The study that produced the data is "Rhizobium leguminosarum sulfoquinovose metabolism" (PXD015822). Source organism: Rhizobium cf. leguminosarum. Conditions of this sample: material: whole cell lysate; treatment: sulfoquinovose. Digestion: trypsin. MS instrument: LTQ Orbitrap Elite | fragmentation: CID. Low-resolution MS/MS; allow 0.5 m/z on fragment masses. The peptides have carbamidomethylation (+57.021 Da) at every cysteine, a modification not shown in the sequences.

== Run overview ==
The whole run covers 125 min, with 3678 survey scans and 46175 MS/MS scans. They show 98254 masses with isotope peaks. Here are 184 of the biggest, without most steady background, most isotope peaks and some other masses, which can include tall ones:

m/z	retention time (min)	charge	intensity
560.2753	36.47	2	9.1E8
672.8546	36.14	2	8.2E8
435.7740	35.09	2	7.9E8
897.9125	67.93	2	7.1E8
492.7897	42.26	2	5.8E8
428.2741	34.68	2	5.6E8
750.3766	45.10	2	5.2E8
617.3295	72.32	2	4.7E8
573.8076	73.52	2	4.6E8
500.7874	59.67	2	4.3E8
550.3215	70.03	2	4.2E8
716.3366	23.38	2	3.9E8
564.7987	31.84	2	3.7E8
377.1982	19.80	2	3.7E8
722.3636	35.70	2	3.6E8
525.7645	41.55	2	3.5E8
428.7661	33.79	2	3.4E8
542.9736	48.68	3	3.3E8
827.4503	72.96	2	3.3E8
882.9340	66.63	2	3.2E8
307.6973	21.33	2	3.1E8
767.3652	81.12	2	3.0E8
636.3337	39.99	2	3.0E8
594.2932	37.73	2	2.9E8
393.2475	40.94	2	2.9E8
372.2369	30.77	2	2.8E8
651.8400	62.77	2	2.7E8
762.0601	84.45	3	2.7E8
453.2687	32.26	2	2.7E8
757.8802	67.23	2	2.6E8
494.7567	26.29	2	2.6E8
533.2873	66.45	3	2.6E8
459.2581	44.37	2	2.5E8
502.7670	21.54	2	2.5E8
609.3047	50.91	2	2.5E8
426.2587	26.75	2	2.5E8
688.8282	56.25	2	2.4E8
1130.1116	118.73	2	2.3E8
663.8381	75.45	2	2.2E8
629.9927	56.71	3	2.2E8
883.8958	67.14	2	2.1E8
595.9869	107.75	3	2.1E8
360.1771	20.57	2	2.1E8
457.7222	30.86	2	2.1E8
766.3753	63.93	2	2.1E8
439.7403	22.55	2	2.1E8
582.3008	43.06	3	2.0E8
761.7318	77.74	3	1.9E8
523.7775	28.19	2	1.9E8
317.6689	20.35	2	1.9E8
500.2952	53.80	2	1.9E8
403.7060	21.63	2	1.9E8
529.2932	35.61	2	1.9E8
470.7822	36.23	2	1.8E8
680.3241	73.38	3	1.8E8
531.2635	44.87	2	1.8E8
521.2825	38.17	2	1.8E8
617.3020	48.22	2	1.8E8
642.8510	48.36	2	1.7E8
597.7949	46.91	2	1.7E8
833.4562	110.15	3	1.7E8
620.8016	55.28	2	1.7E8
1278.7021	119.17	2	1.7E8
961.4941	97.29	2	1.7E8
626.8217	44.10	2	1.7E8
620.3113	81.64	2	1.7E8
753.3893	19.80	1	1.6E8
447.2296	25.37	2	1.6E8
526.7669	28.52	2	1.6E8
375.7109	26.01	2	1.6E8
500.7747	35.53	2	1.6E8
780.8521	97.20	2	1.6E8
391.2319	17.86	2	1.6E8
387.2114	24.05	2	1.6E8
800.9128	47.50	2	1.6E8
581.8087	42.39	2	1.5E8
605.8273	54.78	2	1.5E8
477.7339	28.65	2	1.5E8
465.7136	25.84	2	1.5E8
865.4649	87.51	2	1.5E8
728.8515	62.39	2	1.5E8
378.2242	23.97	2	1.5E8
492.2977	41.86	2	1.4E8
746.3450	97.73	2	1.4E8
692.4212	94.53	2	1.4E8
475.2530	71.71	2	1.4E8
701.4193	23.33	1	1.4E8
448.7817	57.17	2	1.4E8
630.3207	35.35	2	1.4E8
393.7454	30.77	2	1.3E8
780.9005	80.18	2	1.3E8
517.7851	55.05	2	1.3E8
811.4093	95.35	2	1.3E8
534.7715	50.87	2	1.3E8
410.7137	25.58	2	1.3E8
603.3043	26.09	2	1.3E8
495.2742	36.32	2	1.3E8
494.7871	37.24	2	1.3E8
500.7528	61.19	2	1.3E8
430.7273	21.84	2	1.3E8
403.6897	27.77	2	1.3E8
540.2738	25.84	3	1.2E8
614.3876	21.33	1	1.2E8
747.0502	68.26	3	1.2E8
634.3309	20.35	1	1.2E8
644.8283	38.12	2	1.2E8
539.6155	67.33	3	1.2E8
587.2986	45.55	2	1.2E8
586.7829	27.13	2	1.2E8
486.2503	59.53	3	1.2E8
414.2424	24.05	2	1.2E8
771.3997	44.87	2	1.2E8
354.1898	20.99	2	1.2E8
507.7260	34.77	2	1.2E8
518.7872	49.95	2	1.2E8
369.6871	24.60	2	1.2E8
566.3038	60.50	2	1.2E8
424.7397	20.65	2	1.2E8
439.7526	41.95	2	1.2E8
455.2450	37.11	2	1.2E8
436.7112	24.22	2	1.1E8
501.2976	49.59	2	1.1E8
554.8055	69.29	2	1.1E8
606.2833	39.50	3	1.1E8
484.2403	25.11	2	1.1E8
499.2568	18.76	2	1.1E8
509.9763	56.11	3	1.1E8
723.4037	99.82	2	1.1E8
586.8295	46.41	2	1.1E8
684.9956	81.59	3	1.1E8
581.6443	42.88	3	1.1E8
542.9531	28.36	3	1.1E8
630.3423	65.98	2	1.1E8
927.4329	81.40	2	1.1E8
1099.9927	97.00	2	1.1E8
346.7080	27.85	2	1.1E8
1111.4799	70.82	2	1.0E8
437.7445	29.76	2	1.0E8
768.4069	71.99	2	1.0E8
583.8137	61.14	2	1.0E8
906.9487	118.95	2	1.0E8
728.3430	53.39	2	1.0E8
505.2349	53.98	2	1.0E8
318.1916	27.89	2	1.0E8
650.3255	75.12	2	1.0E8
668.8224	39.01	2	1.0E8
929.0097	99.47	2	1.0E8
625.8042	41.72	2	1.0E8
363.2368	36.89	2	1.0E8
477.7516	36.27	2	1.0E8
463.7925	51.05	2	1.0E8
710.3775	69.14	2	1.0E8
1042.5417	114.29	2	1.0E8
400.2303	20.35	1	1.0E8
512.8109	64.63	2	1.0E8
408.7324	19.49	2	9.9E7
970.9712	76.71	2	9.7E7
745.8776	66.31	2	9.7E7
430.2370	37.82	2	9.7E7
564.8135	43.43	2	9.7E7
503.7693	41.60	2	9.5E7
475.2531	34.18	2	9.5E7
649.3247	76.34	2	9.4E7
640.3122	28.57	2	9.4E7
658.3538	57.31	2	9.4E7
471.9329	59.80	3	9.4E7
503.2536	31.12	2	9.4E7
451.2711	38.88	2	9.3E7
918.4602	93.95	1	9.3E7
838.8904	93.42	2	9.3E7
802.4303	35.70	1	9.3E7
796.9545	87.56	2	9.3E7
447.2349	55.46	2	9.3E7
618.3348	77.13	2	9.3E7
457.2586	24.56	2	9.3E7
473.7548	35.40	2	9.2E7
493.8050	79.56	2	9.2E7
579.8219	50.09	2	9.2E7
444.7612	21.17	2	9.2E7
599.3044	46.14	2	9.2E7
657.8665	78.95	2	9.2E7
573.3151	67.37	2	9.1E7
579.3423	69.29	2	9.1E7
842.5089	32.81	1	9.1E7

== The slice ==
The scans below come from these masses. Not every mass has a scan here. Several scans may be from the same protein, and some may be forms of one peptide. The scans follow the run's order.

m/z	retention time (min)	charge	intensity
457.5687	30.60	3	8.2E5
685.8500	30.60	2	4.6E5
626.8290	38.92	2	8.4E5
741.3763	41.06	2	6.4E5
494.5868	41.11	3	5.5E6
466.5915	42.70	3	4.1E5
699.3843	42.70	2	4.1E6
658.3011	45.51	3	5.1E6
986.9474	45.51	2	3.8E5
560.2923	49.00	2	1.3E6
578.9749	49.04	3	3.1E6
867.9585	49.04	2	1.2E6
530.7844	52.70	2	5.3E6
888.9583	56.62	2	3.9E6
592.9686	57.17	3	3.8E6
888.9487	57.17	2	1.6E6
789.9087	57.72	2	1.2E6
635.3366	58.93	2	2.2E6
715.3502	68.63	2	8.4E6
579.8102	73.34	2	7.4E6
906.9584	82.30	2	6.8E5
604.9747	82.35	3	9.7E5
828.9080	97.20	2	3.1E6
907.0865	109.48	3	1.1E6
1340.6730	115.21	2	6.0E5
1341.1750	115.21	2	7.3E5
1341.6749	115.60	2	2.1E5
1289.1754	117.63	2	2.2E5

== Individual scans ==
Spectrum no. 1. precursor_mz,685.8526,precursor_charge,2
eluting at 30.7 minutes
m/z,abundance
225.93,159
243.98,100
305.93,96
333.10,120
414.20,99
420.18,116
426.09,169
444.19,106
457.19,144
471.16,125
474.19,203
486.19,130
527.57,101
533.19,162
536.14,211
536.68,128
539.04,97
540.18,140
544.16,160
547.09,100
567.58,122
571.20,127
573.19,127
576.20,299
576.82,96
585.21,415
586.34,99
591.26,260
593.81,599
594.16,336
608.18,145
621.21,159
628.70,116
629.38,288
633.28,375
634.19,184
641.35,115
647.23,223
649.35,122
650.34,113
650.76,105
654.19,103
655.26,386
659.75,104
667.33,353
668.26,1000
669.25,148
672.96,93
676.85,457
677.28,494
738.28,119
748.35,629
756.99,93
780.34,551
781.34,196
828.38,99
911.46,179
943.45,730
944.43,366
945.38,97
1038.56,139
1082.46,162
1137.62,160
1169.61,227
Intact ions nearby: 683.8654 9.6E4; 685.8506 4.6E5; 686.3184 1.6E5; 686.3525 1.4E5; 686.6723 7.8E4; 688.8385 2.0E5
Ions assigned: y3 at 333.10; b5-H2O at 573.19; y5 at 576.20; b5 at 591.26; y10++ at 593.81; y11++ at 629.38; y6 at 633.28; y6 isotope at 634.19; parent-H2O++ at 677.28; b6 at 738.28; y7 at 780.34; y7 isotope at 781.34; y8 at 943.45; y8 isotope at 944.43; b9 at 1038.56; b10 at 1137.62
Peptide: IADKYFGQDVSK, probability 0.99
Protein: Amino acid ABC transporter substrate-binding protein (A4U53_29980, A0A179BGC2, Rhizobium leguminosarum)

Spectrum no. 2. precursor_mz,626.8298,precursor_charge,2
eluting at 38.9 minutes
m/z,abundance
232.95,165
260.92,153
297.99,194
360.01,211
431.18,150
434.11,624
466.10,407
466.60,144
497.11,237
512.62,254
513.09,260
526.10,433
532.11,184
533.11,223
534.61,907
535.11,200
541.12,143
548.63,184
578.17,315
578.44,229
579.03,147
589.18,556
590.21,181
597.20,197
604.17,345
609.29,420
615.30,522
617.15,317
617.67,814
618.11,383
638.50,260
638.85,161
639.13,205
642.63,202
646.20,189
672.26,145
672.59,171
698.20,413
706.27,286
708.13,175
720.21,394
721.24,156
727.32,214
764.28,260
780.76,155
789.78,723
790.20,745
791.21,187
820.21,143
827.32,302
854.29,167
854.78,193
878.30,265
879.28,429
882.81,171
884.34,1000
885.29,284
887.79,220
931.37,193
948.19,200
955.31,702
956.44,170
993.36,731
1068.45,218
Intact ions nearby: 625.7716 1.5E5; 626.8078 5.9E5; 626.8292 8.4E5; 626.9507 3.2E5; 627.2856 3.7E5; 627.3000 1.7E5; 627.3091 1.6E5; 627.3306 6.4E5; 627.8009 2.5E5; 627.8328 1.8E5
Ions assigned: b3 at 297.99; y4 at 526.10; y10++ at 534.61; y5 at 597.20; parent-H2O++ at 617.67; y6 at 698.20; b8 at 727.32; y7 at 827.32; y8 at 884.34; y8 isotope at 885.29; y9 at 955.31; y9 isotope at 956.44; y10 at 1068.45
Peptide: IALAGETASYTR, probability 0.99
Protein: Aldehyde-activating protein (A4U53_20815, A0A179BTF9, Rhizobium leguminosarum)

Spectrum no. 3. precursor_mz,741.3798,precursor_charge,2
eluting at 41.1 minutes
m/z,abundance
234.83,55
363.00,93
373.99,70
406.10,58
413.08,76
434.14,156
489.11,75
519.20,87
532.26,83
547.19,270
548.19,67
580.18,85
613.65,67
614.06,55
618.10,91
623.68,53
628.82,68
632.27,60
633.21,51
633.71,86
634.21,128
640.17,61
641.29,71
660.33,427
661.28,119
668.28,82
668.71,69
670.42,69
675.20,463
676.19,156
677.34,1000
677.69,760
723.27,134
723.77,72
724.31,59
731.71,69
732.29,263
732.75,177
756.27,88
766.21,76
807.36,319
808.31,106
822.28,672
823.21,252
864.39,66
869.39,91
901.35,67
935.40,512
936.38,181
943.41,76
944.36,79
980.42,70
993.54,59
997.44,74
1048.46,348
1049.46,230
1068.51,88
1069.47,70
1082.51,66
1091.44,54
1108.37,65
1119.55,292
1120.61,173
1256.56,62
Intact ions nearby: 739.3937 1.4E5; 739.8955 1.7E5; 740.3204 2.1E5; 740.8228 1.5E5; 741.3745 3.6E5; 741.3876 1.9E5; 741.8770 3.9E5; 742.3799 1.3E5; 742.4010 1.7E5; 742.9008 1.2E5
Ions assigned: b4 at 363.00; y3 at 373.99; a5 at 406.10; b5 at 434.14; y4 at 489.11; a6 at 519.20; b6 at 547.19; b6 isotope at 548.19; y5 at 618.10; y11++ at 628.82; a7 at 632.27; b7 at 660.33; b7 isotope at 661.28; y12-H2O++ at 668.28; y6 at 675.20; y6 isotope at 676.19; y12++ at 677.34; parent-H2O++ at 732.29; b8 at 807.36; b8 isotope at 808.31; y7 at 822.28; y7 isotope at 823.21; b9 at 864.39; y8 at 935.40; y8 isotope at 936.38; b10 at 993.54; y9 at 1048.46; y9 isotope at 1049.46; b11-NH3 at 1091.44; b11 at 1108.37; y10 at 1119.55; y10 isotope at 1120.61; y11 at 1256.56
Peptide: GAPHALLFGEDQAR, probability 0.99
Protein: Phosphoribosylformylglycinamidine synthase subunit PurL (purL, A0A7Y2R641, Rhizobium laguerreae)

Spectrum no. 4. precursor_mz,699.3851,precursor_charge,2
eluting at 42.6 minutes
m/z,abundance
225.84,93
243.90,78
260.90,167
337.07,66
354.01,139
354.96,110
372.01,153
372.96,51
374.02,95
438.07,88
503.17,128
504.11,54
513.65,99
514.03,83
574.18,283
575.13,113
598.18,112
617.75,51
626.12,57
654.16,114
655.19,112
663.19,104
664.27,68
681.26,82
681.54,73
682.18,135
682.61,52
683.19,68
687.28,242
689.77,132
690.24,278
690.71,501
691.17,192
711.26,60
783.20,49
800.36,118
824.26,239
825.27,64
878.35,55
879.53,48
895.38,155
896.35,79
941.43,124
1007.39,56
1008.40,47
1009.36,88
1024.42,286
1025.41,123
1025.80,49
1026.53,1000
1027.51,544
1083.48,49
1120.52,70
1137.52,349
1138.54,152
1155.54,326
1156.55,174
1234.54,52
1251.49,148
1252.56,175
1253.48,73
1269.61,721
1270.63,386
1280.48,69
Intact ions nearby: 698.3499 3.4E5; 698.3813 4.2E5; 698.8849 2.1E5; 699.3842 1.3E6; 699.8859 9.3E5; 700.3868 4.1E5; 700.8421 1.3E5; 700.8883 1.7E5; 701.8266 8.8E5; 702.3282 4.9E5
Ions assigned: y2 at 260.90; b3-H2O at 354.01; b3 at 372.01; b3 isotope at 372.96; y3 at 374.02; y4 at 503.17; y4 isotope at 504.11; y9++ at 513.65; y5 at 574.18; y5 isotope at 575.13; b5 at 598.18; y6 at 687.28; parent-H2O++ at 690.71; b6 at 711.26; y7 at 800.36; b7 at 824.26; b7 isotope at 825.27; b8-NH3 at 878.35; b8 at 895.38; b8 isotope at 896.35; b9-NH3 at 1007.39; y9-NH3 at 1009.36; b9 at 1024.42; b9 isotope at 1025.41; y9 at 1026.53; y9 isotope at 1027.51; b10-NH3 at 1120.52; b10 at 1137.52; y10 at 1155.54; y10 isotope at 1156.55; b11-NH3 at 1234.54; b11 at 1251.49; y11-NH3 at 1252.56; y11-NH3 isotope at 1253.48; y11 at 1269.61; y11 isotope at 1270.63
Peptide: KNEPELLAEINK, probability 0.99
Protein: Amino acid ABC transporter substrate-binding protein (A4U53_29980, A0A179BGC2, Rhizobium leguminosarum)

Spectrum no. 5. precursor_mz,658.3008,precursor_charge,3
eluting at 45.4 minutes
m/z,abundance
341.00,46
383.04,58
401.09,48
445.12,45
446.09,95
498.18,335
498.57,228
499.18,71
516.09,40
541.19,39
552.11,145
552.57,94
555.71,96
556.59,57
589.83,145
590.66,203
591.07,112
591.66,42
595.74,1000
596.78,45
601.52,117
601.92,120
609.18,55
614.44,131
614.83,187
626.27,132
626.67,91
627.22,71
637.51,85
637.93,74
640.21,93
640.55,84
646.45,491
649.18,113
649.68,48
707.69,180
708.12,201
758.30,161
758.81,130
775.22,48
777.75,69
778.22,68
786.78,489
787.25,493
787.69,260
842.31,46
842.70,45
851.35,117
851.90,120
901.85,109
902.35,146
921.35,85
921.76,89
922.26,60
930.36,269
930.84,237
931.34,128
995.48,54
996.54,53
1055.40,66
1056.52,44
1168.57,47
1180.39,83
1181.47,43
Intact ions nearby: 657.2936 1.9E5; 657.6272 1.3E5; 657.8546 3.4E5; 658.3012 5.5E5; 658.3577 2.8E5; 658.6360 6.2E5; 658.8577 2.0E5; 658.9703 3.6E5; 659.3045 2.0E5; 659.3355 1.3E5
Ions assigned: b4 at 401.09; b9++ at 446.09; b6-H2O at 541.19; y10++ at 590.66; y16-H2O+++ at 595.74; y16+++ at 601.92; y11++ at 626.27; y12++ at 708.12; y13++ at 758.30; y14++ at 787.25; y15++ at 851.35; y16++ at 902.35; y17++ at 930.36; y10 at 1180.39; y10 isotope at 1181.47
Peptide: IGTEGTYAPFTYHDESGK, probability 0.99
Protein: Amino acid ABC transporter substrate-binding protein (A4U53_29980, A0A179BGC2, Rhizobium leguminosarum)

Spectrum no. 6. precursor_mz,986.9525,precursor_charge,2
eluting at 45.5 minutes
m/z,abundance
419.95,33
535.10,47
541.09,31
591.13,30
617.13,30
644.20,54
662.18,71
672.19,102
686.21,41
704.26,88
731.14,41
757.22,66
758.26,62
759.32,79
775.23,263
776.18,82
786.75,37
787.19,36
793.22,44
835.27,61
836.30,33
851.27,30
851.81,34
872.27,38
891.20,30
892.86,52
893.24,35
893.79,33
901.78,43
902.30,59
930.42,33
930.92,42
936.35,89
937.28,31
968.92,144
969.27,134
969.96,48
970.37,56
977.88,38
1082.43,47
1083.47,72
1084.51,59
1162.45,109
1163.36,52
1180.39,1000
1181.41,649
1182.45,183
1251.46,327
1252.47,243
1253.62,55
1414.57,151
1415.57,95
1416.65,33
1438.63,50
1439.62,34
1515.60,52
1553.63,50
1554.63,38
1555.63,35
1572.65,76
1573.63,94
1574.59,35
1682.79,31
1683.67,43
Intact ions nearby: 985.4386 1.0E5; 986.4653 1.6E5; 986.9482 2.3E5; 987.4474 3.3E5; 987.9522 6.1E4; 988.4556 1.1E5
Same neutral mass as scan 5, at another charge and at about the same time. Shared peaks include that scan's y10, y14++, y15++ and y17++.
Ions assigned: y5 at 535.10; y6 at 672.19; b7-H2O at 704.26; b8-H2O at 775.23; b8-H2O isotope at 776.18; y14++ at 786.75; b8 at 793.22; y7 at 835.27; y7 isotope at 836.30; y15++ at 851.27; b9-H2O at 872.27; y17++ at 930.42; y8 at 936.35; y8 isotope at 937.28; parent-H2O++ at 977.88; y9 at 1083.47; y9 isotope at 1084.51; y10-H2O at 1162.45; y10 at 1180.39; y10 isotope at 1181.41; y11 at 1251.46; y11 isotope at 1252.47; y12 at 1414.57; y12 isotope at 1415.57; b13 at 1438.63; b13 isotope at 1439.62; y13 at 1515.60; b14 at 1553.63; y14 at 1572.65; b15 at 1682.79; y15-H2O at 1683.67
Peptide: IGTEGTYAPFTYHDESGK, probability 0.99
Protein: Amino acid ABC transporter substrate-binding protein (A4U53_29980, A0A179BGC2, Rhizobium leguminosarum)

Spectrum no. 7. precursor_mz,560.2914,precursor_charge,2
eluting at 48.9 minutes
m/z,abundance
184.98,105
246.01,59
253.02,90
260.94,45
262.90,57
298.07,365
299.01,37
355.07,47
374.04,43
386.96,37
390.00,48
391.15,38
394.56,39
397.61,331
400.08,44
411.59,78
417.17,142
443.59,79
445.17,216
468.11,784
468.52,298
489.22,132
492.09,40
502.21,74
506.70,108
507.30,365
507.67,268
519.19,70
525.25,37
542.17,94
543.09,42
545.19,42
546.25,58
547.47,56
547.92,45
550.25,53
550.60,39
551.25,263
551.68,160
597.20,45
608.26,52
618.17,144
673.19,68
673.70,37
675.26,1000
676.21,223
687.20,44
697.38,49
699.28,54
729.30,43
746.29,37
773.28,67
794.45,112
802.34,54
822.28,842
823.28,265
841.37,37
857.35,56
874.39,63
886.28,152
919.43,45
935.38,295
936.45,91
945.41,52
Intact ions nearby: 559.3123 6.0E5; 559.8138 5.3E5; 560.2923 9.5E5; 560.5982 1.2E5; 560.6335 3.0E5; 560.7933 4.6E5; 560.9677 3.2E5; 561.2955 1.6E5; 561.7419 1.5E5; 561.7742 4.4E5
Against scan 3, the neutral mass is about 362.18 Da lighter. Shared peaks include that scan's y3, y4, y5, y6, y7 and y8. Shifted by that mass: that scan's b6 to 184.98 (b2 here), b7 to 298.07 (b3 here), b8 to 445.17 (b4 here), b9 to 502.21 (b5 here), b11 to 746.29 (b7 here).
Ions assigned: b2 at 184.98; y2 at 246.01; b3 at 298.07; y3 at 374.04; y7++ at 411.59; a4 at 417.17; b4 at 445.17; y8++ at 468.11; y4 at 489.22; b5 at 502.21; parent-H2O++ at 551.25; y5 at 618.17; y6 at 675.26; y6 isotope at 676.21; b7 at 746.29; y7 at 822.28; y7 isotope at 823.28; b8-NH3 at 857.35; b8 at 874.39; y8 at 935.38; y8 isotope at 936.45; b9 at 945.41
Peptide: ALLFGEDQAR, probability 0.99
Protein: Phosphoribosylformylglycinamidine synthase subunit PurL (purL, A0A7Y2R641, Rhizobium laguerreae)

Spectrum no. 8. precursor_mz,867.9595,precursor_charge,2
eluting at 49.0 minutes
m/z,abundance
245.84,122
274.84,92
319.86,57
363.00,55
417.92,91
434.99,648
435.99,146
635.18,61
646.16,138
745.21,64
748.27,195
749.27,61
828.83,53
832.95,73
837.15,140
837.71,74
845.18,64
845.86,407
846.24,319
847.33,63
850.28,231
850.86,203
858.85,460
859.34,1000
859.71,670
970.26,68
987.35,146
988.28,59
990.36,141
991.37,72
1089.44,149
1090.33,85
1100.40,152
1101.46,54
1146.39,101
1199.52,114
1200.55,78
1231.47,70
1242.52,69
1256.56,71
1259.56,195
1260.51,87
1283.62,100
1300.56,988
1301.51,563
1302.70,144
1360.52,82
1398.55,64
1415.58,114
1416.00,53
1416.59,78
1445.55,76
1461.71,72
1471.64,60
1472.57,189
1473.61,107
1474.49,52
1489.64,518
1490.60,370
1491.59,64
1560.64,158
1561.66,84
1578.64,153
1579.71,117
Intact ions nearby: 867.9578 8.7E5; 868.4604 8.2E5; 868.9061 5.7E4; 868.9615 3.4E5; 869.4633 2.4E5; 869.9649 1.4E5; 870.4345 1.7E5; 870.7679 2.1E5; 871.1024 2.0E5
Ions assigned: y2 at 245.84; b3-NH3 at 417.92; b3 at 434.99; b3 isotope at 435.99; b5 at 635.18; y6 at 646.16; b6 at 748.27; b6 isotope at 749.27; b7-NH3 at 845.18; parent-H2O++ at 858.85; parent-NH3++ at 859.71; y9-NH3 at 970.26; y9 at 987.35; y9 isotope at 988.28; b8 at 990.36; b8 isotope at 991.37; b9 at 1089.44; b9 isotope at 1090.33; y10 at 1100.40; y10 isotope at 1101.46; b10 at 1146.39; y11 at 1199.52; y11 isotope at 1200.55; a11 at 1231.47; b11-NH3 at 1242.52; b11 at 1259.56; b11 isotope at 1260.51; y12-NH3 at 1283.62; y12 at 1300.56; y12 isotope at 1301.51; b12 at 1360.52; y13-NH3 at 1398.55; y13 at 1415.58; a13 at 1461.71; b13-H2O at 1471.64; b13-NH3 at 1472.57; b13-NH3 isotope at 1473.61; b13 at 1489.64; b13 isotope at 1490.60; b14 at 1560.64; y14 at 1578.64; y14 isotope at 1579.71
Peptide: RYDTVINQVGITEAR, probability 0.99
Protein: Amino acid ABC transporter substrate-binding protein (A4U53_29980, A0A179BGC2, Rhizobium leguminosarum)

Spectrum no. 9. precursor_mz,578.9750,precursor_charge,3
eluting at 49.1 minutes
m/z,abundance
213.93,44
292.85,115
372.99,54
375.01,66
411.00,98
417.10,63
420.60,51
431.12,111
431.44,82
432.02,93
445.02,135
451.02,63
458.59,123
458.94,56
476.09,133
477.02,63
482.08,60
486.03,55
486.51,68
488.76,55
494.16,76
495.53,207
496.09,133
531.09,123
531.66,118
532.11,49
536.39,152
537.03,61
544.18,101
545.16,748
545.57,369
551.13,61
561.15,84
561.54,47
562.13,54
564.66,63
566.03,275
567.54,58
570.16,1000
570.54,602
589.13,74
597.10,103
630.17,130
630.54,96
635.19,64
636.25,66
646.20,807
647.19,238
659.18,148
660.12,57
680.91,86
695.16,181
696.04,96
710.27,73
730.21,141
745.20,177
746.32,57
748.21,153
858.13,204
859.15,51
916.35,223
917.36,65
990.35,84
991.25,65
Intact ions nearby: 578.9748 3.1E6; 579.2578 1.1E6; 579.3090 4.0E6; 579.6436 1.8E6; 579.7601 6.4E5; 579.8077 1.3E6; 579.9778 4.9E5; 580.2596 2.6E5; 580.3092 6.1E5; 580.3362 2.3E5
Same neutral mass as scan 8, at another charge and at about the same time. The peaks in common include that scan's b5, b6, b8 and y6.
Ions assigned: y7++ at 372.99; y3 at 375.01; b3-H2O at 417.10; b7++ at 431.44; y4 at 476.09; y9++ at 494.16; b8++ at 495.53; b9++ at 545.16; y5 at 589.13; b11++ at 630.17; b5 at 635.19; y6 at 646.20; y6 isotope at 647.19; b12++ at 680.91; b6-H2O at 730.21; y7 or b13++ at 745.20; b6 at 748.21; b8 at 990.35; b8 isotope at 991.25
Peptide: RYDTVINQVGITEAR, probability 0.99
Protein: Amino acid ABC transporter substrate-binding protein (A4U53_29980, A0A179BGC2, Rhizobium leguminosarum)

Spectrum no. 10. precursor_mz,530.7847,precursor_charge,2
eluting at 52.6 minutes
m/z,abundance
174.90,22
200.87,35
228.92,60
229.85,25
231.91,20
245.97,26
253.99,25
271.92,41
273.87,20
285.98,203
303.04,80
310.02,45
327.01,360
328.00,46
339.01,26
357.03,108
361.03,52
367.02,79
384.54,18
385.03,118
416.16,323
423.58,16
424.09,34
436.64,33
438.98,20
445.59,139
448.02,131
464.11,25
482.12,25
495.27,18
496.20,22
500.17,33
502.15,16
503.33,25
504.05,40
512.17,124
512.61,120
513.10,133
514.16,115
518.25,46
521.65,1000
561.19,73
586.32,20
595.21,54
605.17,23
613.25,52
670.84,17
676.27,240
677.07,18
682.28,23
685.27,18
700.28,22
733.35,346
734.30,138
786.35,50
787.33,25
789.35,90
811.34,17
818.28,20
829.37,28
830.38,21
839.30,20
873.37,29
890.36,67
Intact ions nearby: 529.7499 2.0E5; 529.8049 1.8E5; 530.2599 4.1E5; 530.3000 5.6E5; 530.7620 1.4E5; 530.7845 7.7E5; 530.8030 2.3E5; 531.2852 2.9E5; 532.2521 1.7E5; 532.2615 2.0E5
Ions assigned: y1 at 174.90; y2 at 231.91; b3-H2O at 253.99; a4 at 357.03; y3 at 361.03; b4 at 385.03; y8++ at 445.59; y4 at 448.02; b5-H2O at 482.12; b5 at 500.17; parent-H2O++ at 521.65; y5 at 561.19; b6-H2O at 595.21; b6 at 613.25; y6 at 676.27; y6 isotope at 677.07; b7-H2O at 682.28; b7 at 700.28; y7 at 789.35; b8-H2O at 811.34; b8 at 829.37; y8-NH3 at 873.37; y8 at 890.36
Peptide: GLTIDLSEGR, probability 0.99
Protein: Phosphoribosylformylglycinamidine synthase subunit PurL (purL, A0A7Y2R641, Rhizobium laguerreae)

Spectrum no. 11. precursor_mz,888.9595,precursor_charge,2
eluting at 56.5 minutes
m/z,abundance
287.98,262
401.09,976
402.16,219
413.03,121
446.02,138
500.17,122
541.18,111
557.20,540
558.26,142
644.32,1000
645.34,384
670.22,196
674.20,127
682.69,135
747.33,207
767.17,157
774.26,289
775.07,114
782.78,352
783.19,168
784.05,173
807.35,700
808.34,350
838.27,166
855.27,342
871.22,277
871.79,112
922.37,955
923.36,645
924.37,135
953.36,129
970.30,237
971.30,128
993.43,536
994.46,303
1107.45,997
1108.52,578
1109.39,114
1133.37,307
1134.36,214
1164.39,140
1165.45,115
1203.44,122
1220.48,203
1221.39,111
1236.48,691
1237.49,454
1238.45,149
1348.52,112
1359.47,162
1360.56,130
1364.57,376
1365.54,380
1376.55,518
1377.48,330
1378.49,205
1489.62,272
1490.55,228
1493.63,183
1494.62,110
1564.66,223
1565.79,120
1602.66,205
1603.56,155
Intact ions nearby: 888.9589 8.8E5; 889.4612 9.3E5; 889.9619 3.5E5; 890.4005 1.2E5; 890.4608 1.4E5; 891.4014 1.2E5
Ions assigned: y2 at 287.98; y3 at 401.09; y3 isotope at 402.16; b4 at 413.03; y4 at 500.17; b5 at 541.18; y5 at 557.20; y5 isotope at 558.26; y6 at 644.32; y6 isotope at 645.34; b6 at 670.22; y12++ at 682.69; y13++ at 747.33; b7-NH3 at 767.17; y14++ at 782.78; y7 at 807.35; y7 isotope at 808.34; b8-NH3 at 838.27; b8 at 855.27; y8 at 922.37; y8 isotope at 923.36; b9-NH3 at 953.36; b9 at 970.30; b9 isotope at 971.30; y9 at 993.43; y9 isotope at 994.46; y10 at 1107.45; y10 isotope at 1108.52; b10 at 1133.37; b10 isotope at 1134.36; b11-NH3 at 1203.44; b11 at 1220.48; b11 isotope at 1221.39; y11 at 1236.48; y11 isotope at 1237.49; a13 at 1348.52; b13-NH3 at 1359.47; b13-NH3 isotope at 1360.56; y12 at 1364.57; y12 isotope at 1365.54; b13 at 1376.55; b13 isotope at 1377.48; b14 at 1489.62; b14 isotope at 1490.55; y13 at 1493.63; y13 isotope at 1494.62; y14 at 1564.66; y14 isotope at 1565.79; b15 at 1602.66; b15 isotope at 1603.56
Peptide: IVAEQENADYSGVIIR, probability 0.99
Protein: Amino acid ABC transporter substrate-binding protein (A4U53_29980, A0A179BGC2, Rhizobium leguminosarum)

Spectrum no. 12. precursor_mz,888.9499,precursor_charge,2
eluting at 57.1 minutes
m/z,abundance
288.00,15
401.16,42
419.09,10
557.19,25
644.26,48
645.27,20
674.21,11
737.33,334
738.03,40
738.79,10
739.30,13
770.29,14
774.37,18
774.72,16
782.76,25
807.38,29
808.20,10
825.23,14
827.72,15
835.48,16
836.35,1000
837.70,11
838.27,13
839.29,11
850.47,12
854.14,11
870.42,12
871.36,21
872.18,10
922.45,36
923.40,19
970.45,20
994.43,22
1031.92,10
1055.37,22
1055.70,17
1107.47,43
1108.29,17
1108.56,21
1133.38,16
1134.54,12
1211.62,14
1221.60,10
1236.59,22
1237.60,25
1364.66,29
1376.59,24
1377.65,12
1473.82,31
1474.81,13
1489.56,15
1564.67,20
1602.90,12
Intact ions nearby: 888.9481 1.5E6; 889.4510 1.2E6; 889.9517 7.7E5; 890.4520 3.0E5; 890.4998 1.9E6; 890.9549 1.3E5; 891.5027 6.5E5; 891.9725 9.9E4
The same precursor as scan 11. Shared peaks include scan 11's y6, y7, y8, y10, y11, y12, y14 and y14++.
Ions assigned: y3 at 401.16; y5 at 557.19; y6 at 644.26; y6 isotope at 645.27; y14++ at 782.76; y7 at 807.38; y7 isotope at 808.20; y8 at 922.45; y8 isotope at 923.40; b9 at 970.45; y10 at 1107.47; y10 isotope at 1108.29; b10 at 1133.38; b10 isotope at 1134.54; y11 at 1236.59; y12 at 1364.66; b13 at 1376.59; b13 isotope at 1377.65; y14 at 1564.67
Peptide: IVAEQENADYSGVIIR, probability 0.90
Protein: Amino acid ABC transporter substrate-binding protein (A4U53_29980, A0A179BGC2, Rhizobium leguminosarum)

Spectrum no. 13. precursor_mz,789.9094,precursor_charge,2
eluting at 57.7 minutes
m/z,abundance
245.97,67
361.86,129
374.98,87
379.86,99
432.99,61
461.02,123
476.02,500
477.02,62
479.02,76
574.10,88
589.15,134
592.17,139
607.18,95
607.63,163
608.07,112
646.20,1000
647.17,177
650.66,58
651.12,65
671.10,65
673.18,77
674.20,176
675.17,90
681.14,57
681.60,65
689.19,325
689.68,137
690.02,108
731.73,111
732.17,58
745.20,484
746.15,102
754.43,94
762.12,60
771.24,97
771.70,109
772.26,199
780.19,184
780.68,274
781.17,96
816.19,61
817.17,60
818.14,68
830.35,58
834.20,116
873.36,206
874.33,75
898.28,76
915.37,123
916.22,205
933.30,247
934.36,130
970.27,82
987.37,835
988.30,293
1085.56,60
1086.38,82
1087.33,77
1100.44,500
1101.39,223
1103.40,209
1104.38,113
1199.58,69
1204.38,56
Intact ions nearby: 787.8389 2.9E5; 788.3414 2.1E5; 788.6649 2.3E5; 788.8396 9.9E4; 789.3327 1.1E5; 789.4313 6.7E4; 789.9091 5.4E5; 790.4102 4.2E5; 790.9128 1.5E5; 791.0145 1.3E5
Relative to scan 9, this peptide measures about 156.10 Da lighter. The peaks in common include scan 9's y3, y4, y5 and y6. Moved by the same mass: that scan's b5 to 479.02 (b4 here), b6 to 592.17 (b5 here), b8 to 834.20 (b7 here).
Ions assigned: y2 at 245.97; y3 at 374.98; b3 at 379.86; b4-H2O at 461.02; y4 at 476.02; y4 isotope at 477.02; b4 at 479.02; b5-H2O at 574.10; y5 at 589.15; b5 at 592.17; y6 at 646.20; y6 isotope at 647.17; y12++ at 650.66; b6-NH3 at 689.19; y7 at 745.20; y7 isotope at 746.15; parent-H2O++ at 780.68; b7-H2O at 816.19; b7 at 834.20; y8 at 873.36; y8 isotope at 874.33; b8-H2O at 915.37; b8-NH3 at 916.22; b8 at 933.30; b8 isotope at 934.36; y9 at 987.37; y9 isotope at 988.30; b10-NH3 at 1086.38; y10 at 1100.44; y10 isotope at 1101.39; b10 at 1103.40; b10 isotope at 1104.38; y11 at 1199.58; b11 at 1204.38
Peptide: YDTVINQVGITEAR, probability 0.99
Protein: Amino acid ABC transporter substrate-binding protein (A4U53_29980, A0A179BGC2, Rhizobium leguminosarum)

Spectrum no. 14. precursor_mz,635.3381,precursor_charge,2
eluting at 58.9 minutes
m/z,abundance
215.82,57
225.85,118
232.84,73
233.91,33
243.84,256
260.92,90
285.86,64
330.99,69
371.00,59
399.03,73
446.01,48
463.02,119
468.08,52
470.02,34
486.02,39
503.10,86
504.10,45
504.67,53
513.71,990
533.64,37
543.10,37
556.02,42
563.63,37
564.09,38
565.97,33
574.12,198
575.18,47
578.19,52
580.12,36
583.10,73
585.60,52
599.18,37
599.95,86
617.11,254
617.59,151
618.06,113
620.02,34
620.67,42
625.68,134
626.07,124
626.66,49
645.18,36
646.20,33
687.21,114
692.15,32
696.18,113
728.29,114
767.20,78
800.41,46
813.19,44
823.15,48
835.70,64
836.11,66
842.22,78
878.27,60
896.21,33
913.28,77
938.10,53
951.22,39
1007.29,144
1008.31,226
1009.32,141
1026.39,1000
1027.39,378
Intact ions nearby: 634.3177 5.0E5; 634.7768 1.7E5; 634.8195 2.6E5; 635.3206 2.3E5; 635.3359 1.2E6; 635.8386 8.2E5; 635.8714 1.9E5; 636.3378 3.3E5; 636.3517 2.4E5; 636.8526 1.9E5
Against scan 4, this peptide measures about 128.09 Da lighter. Recurring here: that scan's y2, y4, y5, y6, y7, y9 and y9++. Shifted by that mass: that scan's b3 to 243.84 (b2 here), b5 to 470.02 (b4 here), b6 to 583.10 (b5 here), b7 to 696.18 (b6 here), b8 to 767.20 (b7 here).
Ions assigned: b2-H2O at 225.85; b2 at 243.84; y2 at 260.92; b4 at 470.02; y4-NH3 at 486.02; y4 at 503.10; y9++ at 513.71; y5 at 574.12; y5 isotope at 575.18; y10++ at 578.19; b5 at 583.10; parent-H2O++ at 626.07; y6 at 687.21; b6 at 696.18; b7 at 767.20; y7 at 800.41; b8-H2O at 878.27; b8 at 896.21; y9-H2O at 1008.31; y9 at 1026.39; y9 isotope at 1027.39
Peptide: NEPELLAEINK, probability 0.99
Protein: Amino acid ABC transporter substrate-binding protein (A4U53_29980, A0A179BGC2, Rhizobium leguminosarum)

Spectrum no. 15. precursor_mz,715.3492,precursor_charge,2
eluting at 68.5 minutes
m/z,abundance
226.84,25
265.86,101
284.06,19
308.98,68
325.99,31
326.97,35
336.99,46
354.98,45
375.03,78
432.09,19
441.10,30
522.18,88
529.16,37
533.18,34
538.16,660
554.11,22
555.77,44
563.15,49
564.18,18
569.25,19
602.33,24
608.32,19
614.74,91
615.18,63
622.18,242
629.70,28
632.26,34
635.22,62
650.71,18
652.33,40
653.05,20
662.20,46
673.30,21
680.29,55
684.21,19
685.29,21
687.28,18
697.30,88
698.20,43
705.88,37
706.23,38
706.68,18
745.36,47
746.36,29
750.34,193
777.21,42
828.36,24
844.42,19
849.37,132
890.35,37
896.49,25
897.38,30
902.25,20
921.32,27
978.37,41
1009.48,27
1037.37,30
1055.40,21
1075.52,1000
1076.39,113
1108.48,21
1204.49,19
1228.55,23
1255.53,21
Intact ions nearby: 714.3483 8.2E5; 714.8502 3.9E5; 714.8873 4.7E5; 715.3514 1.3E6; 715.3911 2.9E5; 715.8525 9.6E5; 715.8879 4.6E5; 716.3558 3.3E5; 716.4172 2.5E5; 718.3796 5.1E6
Ions assigned: b3 at 284.06; b4-H2O at 336.99; b4 at 354.98; y3 at 375.03; y4 at 522.18; y9++ at 538.16; b6-H2O at 563.15; y11++ at 622.18; y5 at 635.22; b7-H2O at 662.20; b7 at 680.29; parent-H2O++ at 706.23; y6 at 750.34; b8-H2O at 777.21; y7 at 849.37; b9-H2O at 890.35; y8 at 978.37; b10-H2O at 1037.37; b10 at 1055.40; y9 at 1075.52; y9 isotope at 1076.39; b11-H2O at 1108.48; b12 at 1255.53
Peptide: EGPAPEVDLFAER, probability 0.99
Protein: Phosphoribosylformylglycinamidine synthase subunit PurL (purL, A0A7Y2R641, Rhizobium laguerreae)

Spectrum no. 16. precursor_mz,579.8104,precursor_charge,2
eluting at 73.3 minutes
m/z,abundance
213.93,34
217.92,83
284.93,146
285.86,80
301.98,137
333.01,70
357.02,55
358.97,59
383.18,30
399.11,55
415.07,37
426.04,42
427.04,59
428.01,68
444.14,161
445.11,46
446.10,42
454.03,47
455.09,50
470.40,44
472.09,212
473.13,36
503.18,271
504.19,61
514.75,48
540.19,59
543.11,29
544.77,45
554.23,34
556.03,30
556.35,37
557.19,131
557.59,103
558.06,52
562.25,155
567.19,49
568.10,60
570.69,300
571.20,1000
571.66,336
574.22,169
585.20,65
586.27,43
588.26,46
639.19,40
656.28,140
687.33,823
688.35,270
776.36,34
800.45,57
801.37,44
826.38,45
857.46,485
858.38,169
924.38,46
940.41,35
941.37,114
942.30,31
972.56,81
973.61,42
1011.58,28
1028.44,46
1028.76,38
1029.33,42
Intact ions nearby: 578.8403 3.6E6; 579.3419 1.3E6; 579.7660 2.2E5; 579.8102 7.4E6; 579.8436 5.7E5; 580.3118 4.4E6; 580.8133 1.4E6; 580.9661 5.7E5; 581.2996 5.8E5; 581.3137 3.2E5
Ions assigned: y2 at 217.92; b2 at 301.98; y3 at 333.01; b3 at 358.97; a4 at 444.14; b4-H2O at 454.03; b4 at 472.09; b4 isotope at 473.13; y5 at 503.18; y5 isotope at 504.19; y6-NH3 or a5 at 557.19; b5-H2O at 567.19; parent-H2O++ at 571.20; parent-NH3++ at 571.66; y6 at 574.22; b5 at 585.20; b6 at 656.28; y7 at 687.33; y7 isotope at 688.35; y8 at 800.45; b8 at 826.38; y9 at 857.46; y9 isotope at 858.38; b9 at 941.37; b9 isotope at 942.30; y10 at 972.56; y10 isotope at 973.61
Peptide: WDGLIAGLDAK, probability 0.99
Protein: Amino acid ABC transporter substrate-binding protein (A4U53_29980, A0A179BGC2, Rhizobium leguminosarum)

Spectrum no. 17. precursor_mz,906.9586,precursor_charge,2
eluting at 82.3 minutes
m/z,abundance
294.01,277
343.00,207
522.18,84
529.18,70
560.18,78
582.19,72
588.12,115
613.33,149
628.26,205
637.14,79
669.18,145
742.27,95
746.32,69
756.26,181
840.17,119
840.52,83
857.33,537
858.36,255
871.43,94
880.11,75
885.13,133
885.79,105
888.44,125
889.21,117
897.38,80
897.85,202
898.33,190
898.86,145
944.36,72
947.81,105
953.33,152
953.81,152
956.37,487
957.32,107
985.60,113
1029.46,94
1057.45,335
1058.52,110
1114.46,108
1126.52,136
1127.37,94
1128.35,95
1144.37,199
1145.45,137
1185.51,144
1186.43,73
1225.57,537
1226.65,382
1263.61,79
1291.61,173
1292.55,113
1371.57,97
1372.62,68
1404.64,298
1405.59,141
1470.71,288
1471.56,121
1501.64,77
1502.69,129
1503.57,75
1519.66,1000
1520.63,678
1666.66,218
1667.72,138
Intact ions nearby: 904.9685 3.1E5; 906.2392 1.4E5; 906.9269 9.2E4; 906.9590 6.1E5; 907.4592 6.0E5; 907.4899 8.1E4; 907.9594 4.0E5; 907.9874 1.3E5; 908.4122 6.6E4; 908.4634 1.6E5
Ions assigned: y2 at 294.01; b3 at 343.00; y4 at 522.18; b10++ at 529.18; b6 at 628.26; y5 at 669.18; b7 at 742.27; y6 at 756.26; b8-NH3 at 840.17; b8 at 857.33; b8 isotope at 858.36; parent-H2O++ at 897.85; b9 at 944.36; y8 at 956.37; y8 isotope at 957.32; a10 at 1029.46; b10 at 1057.45; b10 isotope at 1058.52; b11-H2O at 1126.52; b11-H2O isotope at 1127.37; b11 at 1144.37; b11 isotope at 1145.45; y10 at 1185.51; y10 isotope at 1186.43; a12 at 1263.61; b12 at 1291.61; b12 isotope at 1292.55; b13 at 1404.64; b13 isotope at 1405.59; y13 at 1470.71; y13 isotope at 1471.56; b14-H2O at 1501.64; b14-NH3 at 1502.69; b14-NH3 isotope at 1503.57; b14 at 1519.66; b14 isotope at 1520.63; b15 at 1666.66; b15 isotope at 1667.72
Peptide: RADATINDSLSFLDFK, probability 0.99
Protein: Amino acid ABC transporter substrate-binding protein (A4U53_29980, A0A179BGC2, Rhizobium leguminosarum)

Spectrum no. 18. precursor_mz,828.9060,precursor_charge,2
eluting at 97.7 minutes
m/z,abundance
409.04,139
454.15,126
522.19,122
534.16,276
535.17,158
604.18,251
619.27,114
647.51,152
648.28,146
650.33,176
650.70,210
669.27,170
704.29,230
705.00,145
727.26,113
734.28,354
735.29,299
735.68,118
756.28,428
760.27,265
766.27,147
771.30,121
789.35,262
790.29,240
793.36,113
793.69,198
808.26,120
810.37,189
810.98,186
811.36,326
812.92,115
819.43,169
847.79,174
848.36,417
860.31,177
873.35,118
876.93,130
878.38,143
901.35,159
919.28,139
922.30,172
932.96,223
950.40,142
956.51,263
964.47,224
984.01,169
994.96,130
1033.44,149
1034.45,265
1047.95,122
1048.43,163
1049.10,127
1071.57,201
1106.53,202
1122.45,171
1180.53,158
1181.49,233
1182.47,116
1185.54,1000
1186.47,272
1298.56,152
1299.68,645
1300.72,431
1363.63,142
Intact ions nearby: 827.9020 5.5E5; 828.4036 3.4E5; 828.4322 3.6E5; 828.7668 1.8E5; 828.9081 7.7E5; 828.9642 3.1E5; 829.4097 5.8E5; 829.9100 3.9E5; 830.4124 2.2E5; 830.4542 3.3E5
Against scan 17, this peptide measures about 156.11 Da lighter. Recurring here: that scan's y4, y5, y6, y8 and y10. Shifted by that mass: scan 17's b10 to 901.35 (b9 here), b14 to 1363.63 (b13 here).
Ions assigned: y3 at 409.04; b5-H2O at 454.15; y4 at 522.19; y5 at 669.27; y6 at 756.28; b8-NH3 at 771.30; y14++ at 793.36; b9 at 901.35; y8 at 956.51; y9 at 1071.57; y10 at 1185.54; y10 isotope at 1186.47; y11 at 1298.56; b13 at 1363.63
Peptide: ADATINDSLSFLDFK, probability 0.99
Protein: Amino acid ABC transporter substrate-binding protein (A4U53_29980, A0A179BGC2, Rhizobium leguminosarum)

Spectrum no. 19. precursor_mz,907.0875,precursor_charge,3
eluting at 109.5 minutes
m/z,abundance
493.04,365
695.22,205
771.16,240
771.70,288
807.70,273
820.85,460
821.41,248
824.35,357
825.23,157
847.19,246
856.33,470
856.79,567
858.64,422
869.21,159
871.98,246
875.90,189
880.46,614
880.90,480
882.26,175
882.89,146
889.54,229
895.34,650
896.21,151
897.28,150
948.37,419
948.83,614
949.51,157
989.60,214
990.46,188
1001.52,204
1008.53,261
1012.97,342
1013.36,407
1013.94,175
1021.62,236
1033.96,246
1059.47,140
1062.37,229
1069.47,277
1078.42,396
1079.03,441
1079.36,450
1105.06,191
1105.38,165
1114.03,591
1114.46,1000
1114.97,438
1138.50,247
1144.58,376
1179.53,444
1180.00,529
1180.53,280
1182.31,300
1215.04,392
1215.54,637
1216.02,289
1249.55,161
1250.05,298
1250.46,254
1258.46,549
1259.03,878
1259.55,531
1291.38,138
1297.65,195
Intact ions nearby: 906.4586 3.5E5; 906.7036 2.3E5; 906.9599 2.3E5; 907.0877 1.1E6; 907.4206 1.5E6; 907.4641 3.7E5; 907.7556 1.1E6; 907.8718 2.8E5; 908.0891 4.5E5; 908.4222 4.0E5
Ions assigned: y5 at 493.04; y7 at 695.22; b16++ at 771.70; b17++ at 820.85; y8 at 824.35; y8 isotope at 825.23; b18++ at 856.79; y19++ at 882.26; y9 at 895.34; y9 isotope at 896.21; b20++ at 948.83; y21++ or y10 at 1008.53; b21++ at 1013.36; y11-NH3 at 1062.37; b10 or b22-H2O++ at 1069.47; b22++ at 1078.42; y11 at 1079.36; b23-H2O++ at 1105.06; b23++ at 1114.46; b24++ at 1180.00; b25++ at 1215.54; y13 at 1249.55; b26++ at 1259.03
Peptide: N(+0.98)GQATACHDISSGGLAVALAEMAMASGK, probability 0.80 / other, probability 0.20
Protein: Phosphoribosylformylglycinamidine synthase subunit PurL (purL, A0A7Y2R641, Rhizobium laguerreae), if the peptide is right

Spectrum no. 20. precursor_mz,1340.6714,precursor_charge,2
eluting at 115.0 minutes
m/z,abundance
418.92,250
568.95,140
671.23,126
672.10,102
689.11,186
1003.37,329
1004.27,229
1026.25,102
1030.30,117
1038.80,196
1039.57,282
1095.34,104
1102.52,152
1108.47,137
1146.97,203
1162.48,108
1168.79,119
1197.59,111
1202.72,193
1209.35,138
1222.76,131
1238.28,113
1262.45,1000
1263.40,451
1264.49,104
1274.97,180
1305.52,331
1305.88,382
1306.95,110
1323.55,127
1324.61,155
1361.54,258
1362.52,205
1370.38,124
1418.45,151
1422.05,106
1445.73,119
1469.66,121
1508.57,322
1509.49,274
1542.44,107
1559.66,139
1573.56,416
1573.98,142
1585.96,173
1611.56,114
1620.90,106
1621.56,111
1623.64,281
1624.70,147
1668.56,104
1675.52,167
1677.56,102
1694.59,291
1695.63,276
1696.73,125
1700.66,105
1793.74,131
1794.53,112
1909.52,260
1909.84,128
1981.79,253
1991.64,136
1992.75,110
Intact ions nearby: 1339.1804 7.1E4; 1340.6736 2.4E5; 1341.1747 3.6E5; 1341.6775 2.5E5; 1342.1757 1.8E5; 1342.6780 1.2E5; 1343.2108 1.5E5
Ions assigned: y7-H2O at 671.23; y7 at 689.11; y10 at 1003.37; y10 isotope at 1004.27; y20++ at 1038.80; y21++ at 1095.34; y11 at 1102.52; y23++ at 1202.72; y12 at 1262.45; y12 isotope at 1263.40; y13 at 1361.54; y13 isotope at 1362.52; y14 at 1508.57; y14 isotope at 1509.49; y15 at 1623.64; y15 isotope at 1624.70; y16 at 1694.59; y16 isotope at 1695.63; y17 at 1793.74
Peptide: YILTLPADVADFVCVNAEGGGVPFR, probability 0.99
Protein: Phosphoribosylformylglycinamidine synthase subunit PurL (purL, A0A7Y2R641, Rhizobium laguerreae)

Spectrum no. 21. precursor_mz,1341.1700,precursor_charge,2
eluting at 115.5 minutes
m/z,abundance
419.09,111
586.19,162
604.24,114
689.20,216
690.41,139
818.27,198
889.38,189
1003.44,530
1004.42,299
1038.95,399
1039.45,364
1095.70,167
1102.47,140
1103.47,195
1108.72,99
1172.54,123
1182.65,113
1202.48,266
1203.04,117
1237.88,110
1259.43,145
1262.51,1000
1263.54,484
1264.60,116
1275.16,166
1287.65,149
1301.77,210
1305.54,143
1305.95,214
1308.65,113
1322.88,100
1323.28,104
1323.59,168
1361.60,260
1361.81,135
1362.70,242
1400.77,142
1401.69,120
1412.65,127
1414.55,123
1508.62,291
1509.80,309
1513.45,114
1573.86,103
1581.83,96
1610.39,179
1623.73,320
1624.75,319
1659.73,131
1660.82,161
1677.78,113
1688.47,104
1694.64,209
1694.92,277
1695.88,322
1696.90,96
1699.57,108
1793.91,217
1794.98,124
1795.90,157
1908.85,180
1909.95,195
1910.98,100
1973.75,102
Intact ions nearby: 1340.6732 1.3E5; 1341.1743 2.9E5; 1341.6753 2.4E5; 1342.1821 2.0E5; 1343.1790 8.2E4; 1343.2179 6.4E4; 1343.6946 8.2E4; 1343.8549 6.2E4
Ions assigned: y3 at 419.09; b5 at 604.24; y7 at 689.20; y8 at 818.27; y9 at 889.38; y10 at 1003.44; y10 isotope at 1004.42; y20++ at 1038.95; y21++ at 1095.70; y11 at 1102.47; b11 at 1172.54; y23++ at 1202.48; y12 at 1262.51; y12 isotope at 1263.54; y13 at 1361.60; b13-H2O at 1400.77; b13-H2O isotope at 1401.69; y14 at 1508.62; y14 isotope at 1509.80; y15 at 1623.73; y15 isotope at 1624.75; b15-H2O at 1659.73; b15 at 1677.78; y16 at 1694.64; y17 at 1793.91; y17 isotope at 1794.98; y18 at 1908.85; y18 isotope at 1909.95
Peptide: YILTLPADVADFVCVNAEGGGVPFR as its M+1 isotope, probability 0.80 / YILTLPADVADFVCVN(+0.98)AEGGGVPFR, probability 0.05
Protein: Phosphoribosylformylglycinamidine synthase subunit PurL (purL, A0A7Y2R641, Rhizobium laguerreae)

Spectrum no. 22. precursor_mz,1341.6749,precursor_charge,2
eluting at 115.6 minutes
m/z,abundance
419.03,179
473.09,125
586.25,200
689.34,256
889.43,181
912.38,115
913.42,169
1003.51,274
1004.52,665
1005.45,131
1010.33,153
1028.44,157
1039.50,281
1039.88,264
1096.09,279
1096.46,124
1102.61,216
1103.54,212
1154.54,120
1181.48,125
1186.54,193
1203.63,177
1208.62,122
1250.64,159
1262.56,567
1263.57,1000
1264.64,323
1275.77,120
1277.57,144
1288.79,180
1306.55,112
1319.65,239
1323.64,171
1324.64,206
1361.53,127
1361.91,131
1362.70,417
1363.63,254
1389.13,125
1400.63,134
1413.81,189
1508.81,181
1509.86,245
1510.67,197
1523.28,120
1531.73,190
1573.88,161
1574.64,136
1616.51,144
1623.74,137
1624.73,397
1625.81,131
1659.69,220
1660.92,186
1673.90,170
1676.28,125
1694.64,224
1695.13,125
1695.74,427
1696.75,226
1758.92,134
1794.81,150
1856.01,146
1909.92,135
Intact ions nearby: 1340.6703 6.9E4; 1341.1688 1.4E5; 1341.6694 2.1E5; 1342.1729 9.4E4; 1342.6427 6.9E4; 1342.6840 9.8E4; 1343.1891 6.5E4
Ions assigned: b5-H2O at 586.25; y7 at 689.34; y9 at 889.43; y10 at 1004.52; y10 isotope at 1005.45; b10-H2O or y20++ at 1039.50; y21++ at 1096.09; y11 at 1103.54; b11-H2O at 1154.54; y12 at 1263.57; y12 isotope at 1264.64; b12 at 1319.65; y13 at 1362.70; y13 isotope at 1363.63; y15 at 1624.73; y15 isotope at 1625.81; y16 at 1695.74; y16 isotope at 1696.75; y17 at 1794.81; y18 at 1909.92
Peptide: YILTLPADVADFVCVN(+0.98)AEGGGVPFR as its M+1 isotope, probability 0.90
Protein: Phosphoribosylformylglycinamidine synthase subunit PurL (purL, A0A7Y2R641, Rhizobium laguerreae)

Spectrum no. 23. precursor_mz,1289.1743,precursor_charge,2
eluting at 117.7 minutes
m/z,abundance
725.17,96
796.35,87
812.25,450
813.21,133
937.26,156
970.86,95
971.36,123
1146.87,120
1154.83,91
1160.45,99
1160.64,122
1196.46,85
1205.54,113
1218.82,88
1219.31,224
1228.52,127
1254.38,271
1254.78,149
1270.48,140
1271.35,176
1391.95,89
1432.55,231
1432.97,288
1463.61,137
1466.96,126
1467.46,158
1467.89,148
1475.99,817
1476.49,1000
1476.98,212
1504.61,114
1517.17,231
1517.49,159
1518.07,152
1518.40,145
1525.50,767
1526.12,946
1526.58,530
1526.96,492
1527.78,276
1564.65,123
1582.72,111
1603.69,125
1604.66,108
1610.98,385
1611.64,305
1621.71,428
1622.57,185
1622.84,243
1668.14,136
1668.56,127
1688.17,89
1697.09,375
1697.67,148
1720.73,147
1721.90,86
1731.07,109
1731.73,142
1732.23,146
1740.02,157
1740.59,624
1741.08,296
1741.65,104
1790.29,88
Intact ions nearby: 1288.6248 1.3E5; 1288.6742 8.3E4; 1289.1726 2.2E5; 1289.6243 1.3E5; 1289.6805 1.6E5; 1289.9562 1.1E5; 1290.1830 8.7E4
Ions assigned: b8-H2O at 725.17; y7-H2O at 796.35; b10-H2O at 937.26; b13 at 1228.52; b15 at 1432.55; y13 at 1463.61; y14 at 1564.65; y15-H2O at 1603.69; y15-H2O isotope at 1604.66; y15 at 1621.71; y15 isotope at 1622.57; y16 at 1720.73; y16 isotope at 1721.90
Peptide: LATEAGAELVGTDGFDQSIQLVLTK as its M+1 isotope, probability 0.75 / IATEAGAELVGTDGFDQSIQLVLTK as its M+1 isotope, probability 0.05 / other, probability 0.20
Protein: Amino acid ABC transporter substrate-binding protein (A4U53_29980, A0A179BGC2, Rhizobium leguminosarum)

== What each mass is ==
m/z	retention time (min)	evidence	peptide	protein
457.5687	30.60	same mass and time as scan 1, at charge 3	IADKYFGQDVSK	Amino acid ABC transporter substrate-binding protein (A0A179BGC2)
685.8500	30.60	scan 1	IADKYFGQDVSK	Amino acid ABC transporter substrate-binding protein (A0A179BGC2)
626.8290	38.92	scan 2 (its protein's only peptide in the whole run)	IALAGETASYTR	Aldehyde-activating protein (A0A179BTF9) (rests on one peptide)
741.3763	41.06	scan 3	GAPHALLFGEDQAR	purL
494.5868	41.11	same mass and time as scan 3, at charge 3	GAPHALLFGEDQAR	purL
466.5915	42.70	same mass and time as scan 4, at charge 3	KNEPELLAEINK	Amino acid ABC transporter substrate-binding protein (A0A179BGC2)
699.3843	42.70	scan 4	KNEPELLAEINK	Amino acid ABC transporter substrate-binding protein (A0A179BGC2)
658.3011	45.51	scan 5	IGTEGTYAPFTYHDESGK	Amino acid ABC transporter substrate-binding protein (A0A179BGC2)
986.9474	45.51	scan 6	IGTEGTYAPFTYHDESGK	Amino acid ABC transporter substrate-binding protein (A0A179BGC2)
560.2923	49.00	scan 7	ALLFGEDQAR	purL
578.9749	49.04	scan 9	RYDTVINQVGITEAR	Amino acid ABC transporter substrate-binding protein (A0A179BGC2)
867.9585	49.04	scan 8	RYDTVINQVGITEAR	Amino acid ABC transporter substrate-binding protein (A0A179BGC2)
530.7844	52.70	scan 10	GLTIDLSEGR	purL
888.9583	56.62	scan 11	IVAEQENADYSGVIIR	Amino acid ABC transporter substrate-binding protein (A0A179BGC2)
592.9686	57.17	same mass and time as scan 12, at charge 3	IVAEQENADYSGVIIR	Amino acid ABC transporter substrate-binding protein (A0A179BGC2)
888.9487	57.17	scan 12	IVAEQENADYSGVIIR	Amino acid ABC transporter substrate-binding protein (A0A179BGC2)
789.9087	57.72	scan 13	YDTVINQVGITEAR	Amino acid ABC transporter substrate-binding protein (A0A179BGC2)
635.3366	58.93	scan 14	NEPELLAEINK	Amino acid ABC transporter substrate-binding protein (A0A179BGC2)
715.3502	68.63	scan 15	EGPAPEVDLFAER	purL
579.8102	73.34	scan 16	WDGLIAGLDAK	Amino acid ABC transporter substrate-binding protein (A0A179BGC2)
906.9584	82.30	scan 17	RADATINDSLSFLDFK	Amino acid ABC transporter substrate-binding protein (A0A179BGC2)
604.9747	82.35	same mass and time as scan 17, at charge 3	RADATINDSLSFLDFK	Amino acid ABC transporter substrate-binding protein (A0A179BGC2)
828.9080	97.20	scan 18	ADATINDSLSFLDFK	Amino acid ABC transporter substrate-binding protein (A0A179BGC2)
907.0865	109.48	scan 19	N(+0.98)GQATACHDISSGGLAVALAEMAMASGK (uncertain)	purL, if the peptide is right
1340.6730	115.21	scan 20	YILTLPADVADFVCVNAEGGGVPFR	purL
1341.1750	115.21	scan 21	YILTLPADVADFVCVNAEGGGVPFR as its M+1 isotope (uncertain)	purL
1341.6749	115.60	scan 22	YILTLPADVADFVCVN(+0.98)AEGGGVPFR as its M+1 isotope	purL
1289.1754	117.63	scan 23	LATEAGAELVGTDGFDQSIQLVLTK as its M+1 isotope (I or L uncertain)	Amino acid ABC transporter substrate-binding protein (A0A179BGC2)

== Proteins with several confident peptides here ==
- Scans 1, 4, 5, 6, 8, 9, 11, 12, 13, 14, 16, 17, 18 and 23: 11 peptides of Amino acid ABC transporter substrate-binding protein (A4U53_29980, A0A179BGC2, Rhizobium leguminosarum). These scans cover residues 38-55, 82-107, 155-195, 205-232 and 246-257 of its 257 residues.
- Scans 3, 7, 10, 15, 20, 21 and 22: 5 peptides of Phosphoribosylformylglycinamidine synthase subunit PurL (purL, A0A7Y2R641, Rhizobium laguerreae). These scans cover residues 599-611 and 651-699 of its 744 residues. Scan 19 may belong here too.